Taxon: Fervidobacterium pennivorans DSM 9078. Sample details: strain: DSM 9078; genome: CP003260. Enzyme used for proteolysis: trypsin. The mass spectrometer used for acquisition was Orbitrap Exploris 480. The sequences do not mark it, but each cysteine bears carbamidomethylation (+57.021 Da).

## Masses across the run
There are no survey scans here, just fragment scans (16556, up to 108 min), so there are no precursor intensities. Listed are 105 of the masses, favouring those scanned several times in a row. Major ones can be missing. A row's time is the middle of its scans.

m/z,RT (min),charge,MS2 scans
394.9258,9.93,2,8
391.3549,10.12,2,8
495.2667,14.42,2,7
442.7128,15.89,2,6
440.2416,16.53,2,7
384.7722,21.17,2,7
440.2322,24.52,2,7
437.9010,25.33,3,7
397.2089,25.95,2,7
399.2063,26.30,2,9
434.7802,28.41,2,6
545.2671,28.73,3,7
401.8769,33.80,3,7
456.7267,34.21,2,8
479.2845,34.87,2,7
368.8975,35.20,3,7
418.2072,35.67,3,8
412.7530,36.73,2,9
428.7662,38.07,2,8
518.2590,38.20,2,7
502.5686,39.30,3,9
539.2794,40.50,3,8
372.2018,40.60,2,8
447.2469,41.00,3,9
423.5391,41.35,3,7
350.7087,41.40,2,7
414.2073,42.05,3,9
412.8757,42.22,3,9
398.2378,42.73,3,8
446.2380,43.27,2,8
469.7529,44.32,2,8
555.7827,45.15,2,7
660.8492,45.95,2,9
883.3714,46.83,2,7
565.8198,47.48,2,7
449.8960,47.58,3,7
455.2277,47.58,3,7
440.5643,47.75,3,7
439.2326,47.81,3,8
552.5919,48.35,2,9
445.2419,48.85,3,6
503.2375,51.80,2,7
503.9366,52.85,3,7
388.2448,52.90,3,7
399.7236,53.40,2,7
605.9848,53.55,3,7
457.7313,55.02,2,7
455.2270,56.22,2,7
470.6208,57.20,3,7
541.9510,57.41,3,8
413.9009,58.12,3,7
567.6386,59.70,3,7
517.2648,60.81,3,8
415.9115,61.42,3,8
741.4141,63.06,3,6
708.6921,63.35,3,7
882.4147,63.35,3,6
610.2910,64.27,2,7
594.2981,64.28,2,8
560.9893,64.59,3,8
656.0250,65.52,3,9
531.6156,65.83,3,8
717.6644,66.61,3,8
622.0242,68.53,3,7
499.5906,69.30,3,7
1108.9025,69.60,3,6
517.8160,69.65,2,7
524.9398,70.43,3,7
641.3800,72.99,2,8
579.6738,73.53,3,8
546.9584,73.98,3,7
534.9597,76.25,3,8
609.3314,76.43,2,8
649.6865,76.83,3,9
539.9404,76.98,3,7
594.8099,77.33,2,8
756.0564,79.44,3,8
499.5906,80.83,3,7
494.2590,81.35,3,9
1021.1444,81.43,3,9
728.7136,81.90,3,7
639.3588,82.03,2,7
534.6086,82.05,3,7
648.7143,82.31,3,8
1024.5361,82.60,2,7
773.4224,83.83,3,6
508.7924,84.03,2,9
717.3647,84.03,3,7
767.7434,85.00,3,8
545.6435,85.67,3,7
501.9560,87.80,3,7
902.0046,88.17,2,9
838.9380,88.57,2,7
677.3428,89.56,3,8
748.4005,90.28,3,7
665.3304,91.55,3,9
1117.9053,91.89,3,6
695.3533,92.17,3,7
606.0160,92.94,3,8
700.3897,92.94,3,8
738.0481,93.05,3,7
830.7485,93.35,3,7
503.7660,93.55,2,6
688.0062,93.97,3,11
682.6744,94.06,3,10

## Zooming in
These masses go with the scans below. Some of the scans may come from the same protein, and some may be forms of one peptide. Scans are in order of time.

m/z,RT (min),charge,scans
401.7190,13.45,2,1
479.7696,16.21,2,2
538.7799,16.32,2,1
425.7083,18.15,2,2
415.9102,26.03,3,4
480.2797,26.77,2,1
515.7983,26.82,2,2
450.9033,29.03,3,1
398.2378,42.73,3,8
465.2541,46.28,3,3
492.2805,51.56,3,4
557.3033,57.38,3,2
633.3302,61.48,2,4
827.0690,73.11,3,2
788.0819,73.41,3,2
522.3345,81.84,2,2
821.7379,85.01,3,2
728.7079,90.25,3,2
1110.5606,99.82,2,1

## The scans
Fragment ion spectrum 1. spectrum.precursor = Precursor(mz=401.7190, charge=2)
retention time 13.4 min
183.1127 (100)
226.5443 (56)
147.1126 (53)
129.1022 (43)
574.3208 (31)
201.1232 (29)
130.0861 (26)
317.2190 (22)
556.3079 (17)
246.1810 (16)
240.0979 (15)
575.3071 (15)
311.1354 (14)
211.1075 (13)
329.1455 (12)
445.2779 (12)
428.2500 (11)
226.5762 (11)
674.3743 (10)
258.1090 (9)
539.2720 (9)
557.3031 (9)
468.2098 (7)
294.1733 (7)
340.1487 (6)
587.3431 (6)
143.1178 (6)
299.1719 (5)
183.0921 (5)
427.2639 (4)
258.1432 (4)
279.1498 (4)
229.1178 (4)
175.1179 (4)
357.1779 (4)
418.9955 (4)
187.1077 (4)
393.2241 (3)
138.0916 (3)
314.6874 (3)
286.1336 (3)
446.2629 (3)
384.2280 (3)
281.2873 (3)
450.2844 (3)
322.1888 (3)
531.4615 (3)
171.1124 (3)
Matches: {"EVEQAVK": 0.98}
Ions assigned:
| m/z | ion |
|---|---|
| 129.1022 | y1-H2O |
| 130.0861 | y1-NH3 |
| 143.1178 | internal AV-CO |
| 147.1126 | y1 |
| 171.1124 | internal AV |
| 201.1232 | a2 |
| 211.1075 | b2-H2O |
| 229.1178 | b2 |
| 240.0979 | internal EQ-H2O |
| 246.1810 | y2 |
| 258.1090 | internal EQ |
| 279.1498 | y5-NH3^2+ |
| 299.1719 | internal QAV |
| 311.1354 | internal EQA-H2O |
| 317.2190 | y3 |
| 329.1455 | internal EQA |
| 340.1487 | b3-H2O |
| 357.1779 | internal VEQ |
| 427.2639 | y4-H2O |
| 428.2500 | y4-NH3 |
| 445.2779 | y4 |
| 468.2098 | b4-H2O |
| 556.3079 | y5-H2O |
| 574.3208 | y5 |

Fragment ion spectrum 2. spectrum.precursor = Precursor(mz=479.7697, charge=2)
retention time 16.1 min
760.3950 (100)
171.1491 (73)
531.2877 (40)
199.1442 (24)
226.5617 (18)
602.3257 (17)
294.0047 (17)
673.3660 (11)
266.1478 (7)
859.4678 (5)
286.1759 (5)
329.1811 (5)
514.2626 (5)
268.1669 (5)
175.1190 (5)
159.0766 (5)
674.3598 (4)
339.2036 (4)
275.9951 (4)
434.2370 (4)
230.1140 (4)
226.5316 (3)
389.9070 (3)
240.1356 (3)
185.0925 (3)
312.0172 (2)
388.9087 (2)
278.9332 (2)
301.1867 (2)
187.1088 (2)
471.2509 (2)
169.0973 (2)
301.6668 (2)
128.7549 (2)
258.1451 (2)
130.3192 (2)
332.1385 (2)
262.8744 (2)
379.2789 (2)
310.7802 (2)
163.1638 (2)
Matches: {"VVSAAPSATR": 0.99}
Ions assigned:
| m/z | ion |
|---|---|
| 159.0766 | internal SA |
| 169.0973 | internal AP |
| 171.1491 | a2 |
| 175.1190 | y1 |
| 185.0925 | internal PS |
| 187.1088 | internal VS |
| 199.1442 | b2 |
| 230.1140 | internal SAA |
| 240.1356 | internal AAP |
| 258.1451 | internal VSA |
| 266.1478 | y5^2+ |
| 268.1669 | b3-H2O |
| 286.1759 | b3 |
| 301.6668 | y6^2+ |
| 329.1811 | internal VSAA |
| 339.2036 | b4-H2O |
| 434.2370 | y4 |
| 514.2626 | y5-NH3 |
| 531.2877 | y5 |
| 602.3257 | y6 |
| 673.3660 | y7 |
| 760.3950 | y8 |
| 859.4678 | y9 |

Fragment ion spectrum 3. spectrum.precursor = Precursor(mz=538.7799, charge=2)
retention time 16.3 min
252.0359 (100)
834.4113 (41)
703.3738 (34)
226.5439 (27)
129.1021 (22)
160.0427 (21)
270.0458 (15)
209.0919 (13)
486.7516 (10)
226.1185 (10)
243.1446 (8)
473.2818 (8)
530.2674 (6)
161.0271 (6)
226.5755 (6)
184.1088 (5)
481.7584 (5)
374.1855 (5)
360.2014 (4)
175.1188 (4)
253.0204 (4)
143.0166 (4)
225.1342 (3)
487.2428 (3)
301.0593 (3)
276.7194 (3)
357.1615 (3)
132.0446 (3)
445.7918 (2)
Matches: {"NKMTEIGQR": 0.99}
Ions assigned:
| m/z | ion |
|---|---|
| 175.1188 | y1 |
| 225.1342 | b2-H2O |
| 226.1185 | b2-NH3 |
| 243.1446 | b2 |
| 357.1615 | b3-NH3 |
| 360.2014 | y3 |
| 374.1855 | b3 |
| 473.2818 | y4 |
| 481.7584 | y8^2+ |
| 530.2674 | precursor-NH3^2+ |
| 703.3738 | y6 |
| 834.4113 | y7 |

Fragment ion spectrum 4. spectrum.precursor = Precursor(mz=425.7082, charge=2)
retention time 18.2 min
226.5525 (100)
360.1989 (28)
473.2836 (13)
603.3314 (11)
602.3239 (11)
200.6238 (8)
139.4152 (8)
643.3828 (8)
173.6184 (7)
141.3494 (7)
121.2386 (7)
Matches: {"M[+15.9949]TEIGQR": 0.99}
Ions assigned:
| m/z | ion |
|---|---|
| 360.1989 | y3 |
| 473.2836 | y4 |
| 602.3239 | y5 |

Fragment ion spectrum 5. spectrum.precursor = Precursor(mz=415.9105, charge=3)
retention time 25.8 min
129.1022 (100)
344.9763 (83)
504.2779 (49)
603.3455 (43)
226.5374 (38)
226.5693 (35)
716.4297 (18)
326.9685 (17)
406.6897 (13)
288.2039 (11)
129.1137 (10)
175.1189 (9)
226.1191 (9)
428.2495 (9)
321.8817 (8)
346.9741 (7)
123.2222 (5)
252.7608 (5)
Matches: {"SKADKLVSELR": 0.99}
Ions assigned:
| m/z | ion |
|---|---|
| 129.1137 | immonium R |
| 175.1189 | y1 |
| 288.2039 | y2 |
| 428.2495 | internal ADKL |
| 504.2779 | y4 |
| 603.3455 | y5 |
| 716.4297 | y6 |

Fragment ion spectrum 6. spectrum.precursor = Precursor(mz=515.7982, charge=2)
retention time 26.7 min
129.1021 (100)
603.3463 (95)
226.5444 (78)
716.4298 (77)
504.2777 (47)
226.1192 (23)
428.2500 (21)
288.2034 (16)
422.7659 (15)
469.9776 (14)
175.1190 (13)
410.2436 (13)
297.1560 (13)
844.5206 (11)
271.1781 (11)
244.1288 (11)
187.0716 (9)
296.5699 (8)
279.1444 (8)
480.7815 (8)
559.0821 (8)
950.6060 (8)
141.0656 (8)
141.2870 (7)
Matches: {"ADKLVSELR": 0.50, "ADKIVSELR": 0.50}
The sequence fits with Ile and with Leu.
Ions assigned under the best match:
| m/z | ion |
|---|---|
| 175.1190 | y1 |
| 187.0716 | b2 |
| 244.1288 | y4-NH3^2+ |
| 271.1781 | y2-NH3 |
| 288.2034 | y2 |
| 297.1560 | b3-H2O |
| 410.2436 | b4-H2O |
| 422.7659 | y7^2+ |
| 428.2500 | b4 |
| 504.2777 | y4 |
| 603.3463 | y5 |
| 716.4298 | y6 |
| 844.5206 | y7 |

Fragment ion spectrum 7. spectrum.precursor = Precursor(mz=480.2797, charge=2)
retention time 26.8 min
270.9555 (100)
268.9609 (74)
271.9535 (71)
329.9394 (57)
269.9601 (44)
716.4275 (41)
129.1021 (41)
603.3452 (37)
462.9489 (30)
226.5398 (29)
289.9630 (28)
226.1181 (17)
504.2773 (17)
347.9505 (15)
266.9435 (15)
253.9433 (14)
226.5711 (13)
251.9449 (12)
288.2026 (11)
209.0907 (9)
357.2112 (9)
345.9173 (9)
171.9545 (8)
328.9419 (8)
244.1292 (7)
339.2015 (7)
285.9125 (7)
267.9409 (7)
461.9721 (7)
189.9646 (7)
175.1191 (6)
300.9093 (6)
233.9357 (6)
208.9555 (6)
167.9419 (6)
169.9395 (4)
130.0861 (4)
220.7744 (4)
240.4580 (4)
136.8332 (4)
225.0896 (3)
Relative to scan 5, the neutral mass is about 286.16 Da lighter. The peaks in common include scan 5's y1, y2, y4, y5 and y6.
Matches: {"DKLVSELR": 0.85, "DKIVSELR": 0.10}
The sequence fits with Ile and with Leu.
Ions assigned under the best match:
| m/z | ion |
|---|---|
| 175.1191 | y1 |
| 226.1181 | b2-H2O |
| 244.1292 | b2 |
| 288.2026 | y2 |
| 339.2015 | b3-H2O |
| 357.2112 | b3 |
| 504.2773 | y4 |
| 603.3452 | y5 |
| 716.4275 | y6 |

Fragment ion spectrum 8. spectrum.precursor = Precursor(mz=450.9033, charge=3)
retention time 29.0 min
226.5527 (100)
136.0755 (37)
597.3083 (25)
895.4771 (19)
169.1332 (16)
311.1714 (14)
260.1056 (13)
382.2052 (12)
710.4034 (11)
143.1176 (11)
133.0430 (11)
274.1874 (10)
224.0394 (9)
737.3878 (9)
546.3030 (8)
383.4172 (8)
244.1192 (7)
Matches: {"VCPVNAIHGEVR": 0.90}
Ions assigned:
| m/z | ion |
|---|---|
| 133.0430 | immonium C(cam) |
| 260.1056 | b2 |
| 274.1874 | y2 |
| 311.1714 | internal PVN |
| 546.3030 | y10^2+ |
| 597.3083 | y5 |
| 710.4034 | y6 |
| 895.4771 | y8 |

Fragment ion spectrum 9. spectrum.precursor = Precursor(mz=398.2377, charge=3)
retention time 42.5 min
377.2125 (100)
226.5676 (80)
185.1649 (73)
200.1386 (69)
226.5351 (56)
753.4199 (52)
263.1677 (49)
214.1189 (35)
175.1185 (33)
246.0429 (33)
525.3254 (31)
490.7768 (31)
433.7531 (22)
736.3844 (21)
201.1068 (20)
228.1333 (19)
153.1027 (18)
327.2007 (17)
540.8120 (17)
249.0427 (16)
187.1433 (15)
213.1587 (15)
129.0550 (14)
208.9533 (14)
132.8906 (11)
Matches: {"IVNIPMPPRR": 0.99}
Ions assigned:
| m/z | ion |
|---|---|
| 175.1185 | y1 |
| 185.1649 | a2 |
| 200.1386 | internal NI-CO |
| 213.1587 | b2 |
| 214.1189 | internal VN |
| 228.1333 | internal NI |
| 263.1677 | y4^2+ |
| 327.2007 | b3 |
| 377.2125 | y6^2+ |
| 433.7531 | y7^2+ |
| 490.7768 | y8^2+ |
| 525.3254 | y4 |
| 736.3844 | y6-NH3 |
| 753.4199 | y6 |

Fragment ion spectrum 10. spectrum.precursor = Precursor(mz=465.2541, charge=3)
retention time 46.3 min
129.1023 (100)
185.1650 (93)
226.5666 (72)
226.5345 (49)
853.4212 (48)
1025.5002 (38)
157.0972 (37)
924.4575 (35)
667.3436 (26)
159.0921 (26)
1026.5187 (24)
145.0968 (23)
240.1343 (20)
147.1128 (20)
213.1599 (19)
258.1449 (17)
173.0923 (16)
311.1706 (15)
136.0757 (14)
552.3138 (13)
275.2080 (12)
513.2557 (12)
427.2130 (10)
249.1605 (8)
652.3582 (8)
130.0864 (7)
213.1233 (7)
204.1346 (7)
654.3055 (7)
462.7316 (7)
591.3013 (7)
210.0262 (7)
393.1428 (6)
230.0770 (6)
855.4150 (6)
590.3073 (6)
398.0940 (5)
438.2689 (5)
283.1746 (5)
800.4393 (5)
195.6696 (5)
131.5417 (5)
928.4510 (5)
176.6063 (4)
Matches: {"IVGVTAWDNYKK": 0.99}
Ions assigned:
| m/z | ion |
|---|---|
| 129.1023 | y1-H2O |
| 130.0864 | y1-NH3 |
| 136.0757 | immonium Y |
| 145.0968 | internal TA-CO |
| 147.1128 | y1 |
| 157.0972 | internal VG |
| 159.0921 | immonium W |
| 173.0923 | internal TA |
| 185.1650 | a2 |
| 213.1599 | b2 |
| 230.0770 | internal DN |
| 240.1343 | internal GVT-H2O |
| 258.1449 | internal GVT |
| 275.2080 | y2 |
| 393.1428 | internal DNY |
| 427.2130 | y6^2+ |
| 438.2689 | y3 |
| 462.7316 | y7^2+ |
| 513.2557 | y8^2+ |
| 552.3138 | y4 |
| 591.3013 | y10^2+ |
| 667.3436 | y5 |
| 853.4212 | y6 |
| 924.4575 | y7 |
| 1025.5002 | y8 |

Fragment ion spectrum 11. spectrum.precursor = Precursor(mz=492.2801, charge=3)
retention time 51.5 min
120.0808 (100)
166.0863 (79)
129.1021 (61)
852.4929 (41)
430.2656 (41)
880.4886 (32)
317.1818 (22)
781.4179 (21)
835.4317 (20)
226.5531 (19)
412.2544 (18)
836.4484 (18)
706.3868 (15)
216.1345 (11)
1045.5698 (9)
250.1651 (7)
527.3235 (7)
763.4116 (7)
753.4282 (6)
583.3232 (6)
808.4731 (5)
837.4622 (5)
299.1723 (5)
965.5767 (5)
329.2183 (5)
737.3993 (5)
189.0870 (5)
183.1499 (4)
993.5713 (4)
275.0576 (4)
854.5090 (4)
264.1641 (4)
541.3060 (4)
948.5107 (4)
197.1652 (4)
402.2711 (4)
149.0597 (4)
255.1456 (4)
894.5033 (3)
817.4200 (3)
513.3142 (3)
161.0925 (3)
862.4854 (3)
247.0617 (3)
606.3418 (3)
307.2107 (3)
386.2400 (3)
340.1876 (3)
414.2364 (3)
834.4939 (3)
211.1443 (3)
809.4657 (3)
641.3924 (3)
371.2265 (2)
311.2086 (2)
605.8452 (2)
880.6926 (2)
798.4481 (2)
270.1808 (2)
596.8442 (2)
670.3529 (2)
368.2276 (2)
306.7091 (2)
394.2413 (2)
Matches: {"TSKIPLESRPTVF": 0.99}
Ions assigned:
| m/z | ion |
|---|---|
| 120.0808 | immonium F |
| 161.0925 | a2 |
| 166.0863 | y1 |
| 183.1499 | internal IP-CO |
| 189.0870 | b2 |
| 211.1443 | internal IP |
| 216.1345 | internal SK |
| 264.1641 | b5^2+ |
| 299.1723 | b3-H2O |
| 311.2086 | internal SKI-H2O |
| 317.1818 | b3 |
| 329.2183 | internal SKI |
| 340.1876 | internal PLE |
| 402.2711 | a4 |
| 412.2544 | b4-H2O |
| 430.2656 | b4 |
| 527.3235 | b5 |
| 583.3232 | internal PLESR |
| 596.8442 | b11-H2O^2+ |
| 605.8452 | b11^2+ |
| 606.3418 | b11^2+ isotope |
| 706.3868 | y6 |
| 817.4200 | y7-H2O |
| 835.4317 | y7 |
| 948.5107 | y8 |
| 1045.5698 | y9 |

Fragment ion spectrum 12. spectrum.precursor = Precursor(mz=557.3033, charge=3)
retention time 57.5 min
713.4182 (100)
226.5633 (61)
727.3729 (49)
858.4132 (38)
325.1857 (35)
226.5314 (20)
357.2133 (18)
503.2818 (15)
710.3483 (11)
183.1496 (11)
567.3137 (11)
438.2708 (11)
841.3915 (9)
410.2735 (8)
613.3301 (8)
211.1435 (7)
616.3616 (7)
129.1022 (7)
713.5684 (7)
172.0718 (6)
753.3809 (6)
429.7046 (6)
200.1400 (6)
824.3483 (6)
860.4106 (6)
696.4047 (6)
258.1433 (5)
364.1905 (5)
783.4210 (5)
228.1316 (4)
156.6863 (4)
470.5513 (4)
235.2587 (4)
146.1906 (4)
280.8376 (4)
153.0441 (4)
Matches: {"KAENIGNMVPLNIEK": 0.99}
Ions assigned:
| m/z | ion |
|---|---|
| 129.1022 | y1-H2O |
| 172.0718 | internal GN |
| 183.1496 | internal PL-CO |
| 200.1400 | b2 |
| 211.1435 | internal PL |
| 258.1433 | y2-H2O |
| 325.1857 | internal PLN |
| 357.2133 | y6^2+ |
| 364.1905 | b7^2+ |
| 438.2708 | internal PLNI |
| 503.2818 | y4 |
| 567.3137 | internal PLNIE |
| 613.3301 | b6 |
| 616.3616 | y5 |
| 710.3483 | b7-NH3 |
| 713.4182 | y6 |
| 727.3729 | b7 |
| 841.3915 | b8-NH3 |
| 858.4132 | b8 |

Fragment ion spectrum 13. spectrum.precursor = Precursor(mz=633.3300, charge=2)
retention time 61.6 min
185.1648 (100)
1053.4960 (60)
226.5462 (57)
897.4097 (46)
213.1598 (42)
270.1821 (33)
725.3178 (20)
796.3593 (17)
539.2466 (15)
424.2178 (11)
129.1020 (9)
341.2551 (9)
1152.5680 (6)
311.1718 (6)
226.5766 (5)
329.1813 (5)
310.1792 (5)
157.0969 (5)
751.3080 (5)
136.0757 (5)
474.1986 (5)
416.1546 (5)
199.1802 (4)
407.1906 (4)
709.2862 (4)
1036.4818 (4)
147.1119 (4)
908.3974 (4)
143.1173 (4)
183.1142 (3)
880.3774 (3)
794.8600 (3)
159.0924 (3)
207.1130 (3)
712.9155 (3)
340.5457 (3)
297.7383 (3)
Relative to scan 10, this peptide measures about 128.10 Da lighter. The peaks in common include scan 10's b2 and y1. Shifted by that mass: that scan's y3 to 310.1792 (y2 here), y4 to 424.2178 (y3 here), y5 to 539.2466 (y4 here), y6 to 725.3178 (y5 here), y7 to 796.3593 (y6 here).
Matches: {"IVGVTAWDNYK": 0.99}
Ions assigned:
| m/z | ion |
|---|---|
| 129.1020 | y1-H2O |
| 136.0757 | immonium Y |
| 147.1119 | y1 |
| 157.0969 | internal VG |
| 159.0924 | immonium W |
| 185.1648 | a2 |
| 213.1598 | b2 |
| 270.1821 | b3 |
| 310.1792 | y2 |
| 329.1813 | internal GVTA |
| 407.1906 | y3-NH3 |
| 416.1546 | internal WDN |
| 424.2178 | y3 |
| 474.1986 | internal TAWD |
| 539.2466 | y4 |
| 725.3178 | y5 |
| 796.3593 | y6 |
| 880.3774 | y7-NH3 |
| 897.4097 | y7 |
| 1036.4818 | y9-NH3 |
| 1053.4960 | y9 |
| 1152.5680 | y10 |

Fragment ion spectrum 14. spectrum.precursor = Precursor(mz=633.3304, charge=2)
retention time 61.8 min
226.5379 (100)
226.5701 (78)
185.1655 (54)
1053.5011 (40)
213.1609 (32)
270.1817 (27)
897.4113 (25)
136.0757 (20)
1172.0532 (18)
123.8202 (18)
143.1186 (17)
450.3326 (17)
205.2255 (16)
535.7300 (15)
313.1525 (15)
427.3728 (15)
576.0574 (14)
Same precursor as scan 13 and at about the same time. Recurring here: that scan's b2, b3, y7 and y9.
Matches: {"IVGVTAWDNYK": 0.90}
Ions assigned:
| m/z | ion |
|---|---|
| 136.0757 | immonium Y |
| 185.1655 | a2 |
| 213.1609 | b2 |
| 270.1817 | b3 |
| 897.4113 | y7 |
| 1053.5011 | y9 |

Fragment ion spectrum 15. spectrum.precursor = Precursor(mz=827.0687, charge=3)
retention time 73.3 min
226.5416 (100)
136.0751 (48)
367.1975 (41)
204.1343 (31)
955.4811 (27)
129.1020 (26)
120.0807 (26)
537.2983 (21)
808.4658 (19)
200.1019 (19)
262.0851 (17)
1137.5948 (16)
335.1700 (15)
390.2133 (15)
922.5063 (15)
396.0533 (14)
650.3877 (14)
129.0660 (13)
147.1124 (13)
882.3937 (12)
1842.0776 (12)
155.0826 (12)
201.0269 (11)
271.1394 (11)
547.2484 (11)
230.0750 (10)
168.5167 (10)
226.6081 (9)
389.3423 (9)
Matches: {"GAAYTTVGNVM[+15.9949]NFSQNGTLGIYGK": 0.90}
Ions assigned:
| m/z | ion |
|---|---|
| 120.0807 | immonium F |
| 129.0660 | b2 |
| 129.1020 | y1-H2O |
| 136.0751 | immonium Y |
| 147.1124 | y1 |
| 200.1019 | b3 |
| 204.1343 | y2 |
| 262.0851 | internal M[+15.9949]N |
| 271.1394 | internal VGN |
| 367.1975 | y3 |
| 537.2983 | y5 |
| 547.2484 | b6-H2O |
| 650.3877 | y6 |
| 808.4658 | y8 |
| 922.5063 | y9 |
| 1137.5948 | y11 |

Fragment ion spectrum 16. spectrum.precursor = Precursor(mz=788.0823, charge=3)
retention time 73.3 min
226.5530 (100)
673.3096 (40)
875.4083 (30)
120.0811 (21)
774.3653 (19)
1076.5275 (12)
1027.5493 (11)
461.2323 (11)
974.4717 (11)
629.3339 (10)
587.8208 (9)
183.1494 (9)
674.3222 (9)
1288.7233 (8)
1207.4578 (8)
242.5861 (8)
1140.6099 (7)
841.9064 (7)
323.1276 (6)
Matches: {"IPLESRPTVFFTVTTPDENAK": 0.90}
Ions assigned:
| m/z | ion |
|---|---|
| 120.0811 | immonium F |
| 183.1494 | a2 |
| 461.2323 | y4 |
| 673.3096 | y6 |
| 774.3653 | y7 |
| 875.4083 | y8 |
| 974.4717 | y9 |

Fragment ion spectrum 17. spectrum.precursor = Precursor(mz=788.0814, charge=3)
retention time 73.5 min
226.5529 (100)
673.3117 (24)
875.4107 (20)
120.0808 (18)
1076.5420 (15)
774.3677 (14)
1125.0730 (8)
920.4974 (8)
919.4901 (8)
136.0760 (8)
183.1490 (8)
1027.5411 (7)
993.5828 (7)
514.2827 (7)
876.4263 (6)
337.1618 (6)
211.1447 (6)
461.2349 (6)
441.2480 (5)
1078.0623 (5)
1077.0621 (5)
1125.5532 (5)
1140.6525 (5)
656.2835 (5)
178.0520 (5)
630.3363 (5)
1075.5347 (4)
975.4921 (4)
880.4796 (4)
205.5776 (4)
Same precursor as scan 16 and at about the same time. Shared peaks include scan 16's y4, y6, y7 and y8.
Matches: {"IPLESRPTVFFTVTTPDENAK": 0.90}
Ions assigned:
| m/z | ion |
|---|---|
| 120.0808 | immonium F |
| 183.1490 | a2 |
| 211.1447 | b2 |
| 337.1618 | y6^2+ |
| 461.2349 | y4 |
| 656.2835 | y6-NH3 |
| 673.3117 | y6 |
| 774.3677 | y7 |
| 875.4107 | y8 |
| 993.5828 | b9 |
| 1075.5347 | y10 |
| 1076.5420 | y19^2+ |
| 1125.0730 | y20^2+ |
| 1140.6525 | b10 |

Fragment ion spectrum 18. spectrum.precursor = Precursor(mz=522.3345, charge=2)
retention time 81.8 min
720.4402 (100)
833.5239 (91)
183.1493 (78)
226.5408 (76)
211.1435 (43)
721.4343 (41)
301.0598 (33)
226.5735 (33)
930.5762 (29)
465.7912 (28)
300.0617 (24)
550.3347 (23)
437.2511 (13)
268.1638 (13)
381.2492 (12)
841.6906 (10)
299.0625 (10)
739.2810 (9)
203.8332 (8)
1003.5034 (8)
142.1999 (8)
Matches: {"LPLGLLYVR": 0.99}
Ions assigned:
| m/z | ion |
|---|---|
| 183.1493 | a2 |
| 211.1435 | b2 |
| 268.1638 | internal PLG |
| 381.2492 | b4 |
| 437.2511 | y3 |
| 465.7912 | y8^2+ |
| 550.3347 | y4 |
| 720.4402 | y6 |
| 833.5239 | y7 |
| 930.5762 | y8 |

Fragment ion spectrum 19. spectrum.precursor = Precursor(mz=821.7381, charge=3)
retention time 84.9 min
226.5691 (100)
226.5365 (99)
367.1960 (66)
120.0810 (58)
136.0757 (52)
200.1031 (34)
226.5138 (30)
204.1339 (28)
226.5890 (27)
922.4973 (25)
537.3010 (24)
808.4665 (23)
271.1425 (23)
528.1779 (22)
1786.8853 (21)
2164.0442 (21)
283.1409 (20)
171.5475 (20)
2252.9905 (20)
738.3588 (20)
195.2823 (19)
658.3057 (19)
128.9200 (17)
Relative to scan 15, the neutral mass is about 15.99 Da lighter. The peaks in common include scan 15's b3, y2, y3, y5, y8 and y9.
Matches: {"GAAYTTVGNVMNFSQNGTLGIYGK": 0.90}
Ions assigned:
| m/z | ion |
|---|---|
| 120.0810 | immonium F |
| 136.0757 | immonium Y |
| 200.1031 | b3 |
| 204.1339 | y2 |
| 367.1960 | y3 |
| 537.3010 | y5 |
| 808.4665 | y8 |
| 922.4973 | y9 |

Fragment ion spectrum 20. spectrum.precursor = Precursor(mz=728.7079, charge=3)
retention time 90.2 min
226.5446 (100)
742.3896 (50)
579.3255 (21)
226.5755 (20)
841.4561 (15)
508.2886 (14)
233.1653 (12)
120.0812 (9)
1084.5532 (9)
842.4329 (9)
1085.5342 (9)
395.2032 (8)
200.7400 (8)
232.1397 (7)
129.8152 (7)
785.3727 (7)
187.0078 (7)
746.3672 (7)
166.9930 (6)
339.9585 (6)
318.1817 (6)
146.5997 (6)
Matches: {"FIGVQAENLQDQVYALYGR": 0.90}
Ions assigned:
| m/z | ion |
|---|---|
| 120.0812 | immonium F |
| 232.1397 | y2 |
| 233.1653 | a2 |
| 318.1817 | b3 |
| 395.2032 | y3 |
| 508.2886 | y4 |
| 579.3255 | y5 |
| 742.3896 | y6 |
| 841.4561 | y7 |
| 1084.5532 | y9 |

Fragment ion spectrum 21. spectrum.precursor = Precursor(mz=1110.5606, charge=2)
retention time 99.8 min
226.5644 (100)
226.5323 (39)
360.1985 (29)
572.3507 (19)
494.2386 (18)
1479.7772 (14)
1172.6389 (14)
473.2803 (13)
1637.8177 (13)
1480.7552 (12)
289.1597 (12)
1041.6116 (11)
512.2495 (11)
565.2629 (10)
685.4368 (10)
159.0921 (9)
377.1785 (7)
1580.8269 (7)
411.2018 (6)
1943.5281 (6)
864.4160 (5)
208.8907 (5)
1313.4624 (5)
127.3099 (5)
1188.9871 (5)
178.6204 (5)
Matches: {"[-17.0265]-QLWTAGTGSYMNELIVIAGGR": 0.99}
Ions assigned:
| m/z | ion |
|---|---|
| 159.0921 | immonium W |
| 289.1597 | y3 |
| 360.1985 | y4 |
| 411.2018 | b3 |
| 473.2803 | y5 |
| 494.2386 | b4-H2O |
| 512.2495 | b4 |
| 572.3507 | y6 |
| 685.4368 | y7 |
| 1041.6116 | y10 |
| 1172.6389 | y11 |
| 1479.7772 | y14 |
| 1580.8269 | y15 |
| 1637.8177 | y16 |

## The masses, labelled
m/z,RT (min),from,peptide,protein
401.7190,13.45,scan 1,EVEQAVK,"ABC-type Fe3+-hydroxamate transport system, periplasmic component (H9UBL8)"
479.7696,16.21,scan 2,VVSAAPSATR,"ABC-type Fe3+-hydroxamate transport system, periplasmic component (H9UBL8)"
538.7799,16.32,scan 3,NKMTEIGQR,"ABC-type Fe3+-hydroxamate transport system, periplasmic component (H9UBL8)"
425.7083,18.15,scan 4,M[+15.9949]TEIGQR,"ABC-type Fe3+-hydroxamate transport system, periplasmic component (H9UBL8)"
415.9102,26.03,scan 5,SKADKLVSELR,"ABC-type Fe3+-hydroxamate transport system, periplasmic component (H9UBL8)"
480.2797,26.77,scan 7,DKLVSELR,"ABC-type Fe3+-hydroxamate transport system, periplasmic component (H9UBL8)"
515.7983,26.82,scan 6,ADKLVSELR (I or L uncertain),"ABC-type Fe3+-hydroxamate transport system, periplasmic component (H9UBL8)"
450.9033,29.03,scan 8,VCPVNAIHGEVR,"NADH:ubiquinone oxidoreductase, NADH-binding (51 kD) subunit (H9UCH6)"
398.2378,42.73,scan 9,IVNIPMPPRR,"ABC-type Fe3+-hydroxamate transport system, periplasmic component (H9UBL8)"
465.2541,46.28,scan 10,IVGVTAWDNYKK,"ABC-type Fe3+-hydroxamate transport system, periplasmic component (H9UBL8)"
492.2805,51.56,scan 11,TSKIPLESRPTVF,"ABC-type Fe3+-hydroxamate transport system, periplasmic component (H9UBL8)"
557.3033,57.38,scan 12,KAENIGNMVPLNIEK,"ABC-type Fe3+-hydroxamate transport system, periplasmic component (H9UBL8)"
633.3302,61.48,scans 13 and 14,IVGVTAWDNYK,"ABC-type Fe3+-hydroxamate transport system, periplasmic component (H9UBL8)"
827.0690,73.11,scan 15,GAAYTTVGNVM[+15.9949]NFSQNGTLGIYGK,Outer membrane protein beta-barrel domain-containing protein (H9UB64)
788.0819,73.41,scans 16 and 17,IPLESRPTVFFTVTTPDENAK,"ABC-type Fe3+-hydroxamate transport system, periplasmic component (H9UBL8)"
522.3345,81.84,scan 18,LPLGLLYVR,Outer membrane protein beta-barrel domain-containing protein (H9UB64)
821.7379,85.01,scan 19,GAAYTTVGNVMNFSQNGTLGIYGK,Outer membrane protein beta-barrel domain-containing protein (H9UB64)
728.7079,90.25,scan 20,FIGVQAENLQDQVYALYGR,Outer membrane protein beta-barrel domain-containing protein (H9UB64)
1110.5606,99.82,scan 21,[-17.0265]-QLWTAGTGSYMNELIVIAGGR,"ABC-type Fe3+-hydroxamate transport system, periplasmic component (H9UBL8)"

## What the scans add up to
- Scans 1, 2, 3, 4, 5, 6, 7, 9, 10, 11, 12, 13, 14, 16, 17 and 21: 14 peptides of ABC-type Fe3+-hydroxamate transport system, periplasmic component (Ferpe_0795, H9UBL8). These scans cover residues 37-56, 67-92, 148-212 and 250-256 of its 302 residues.
- Scans 15, 18, 19 and 20: 3 peptides of Outer membrane protein beta-barrel domain-containing protein (Ferpe_0628, H9UB64). These scans cover residues 20-38 and 79-111 of its 155 residues.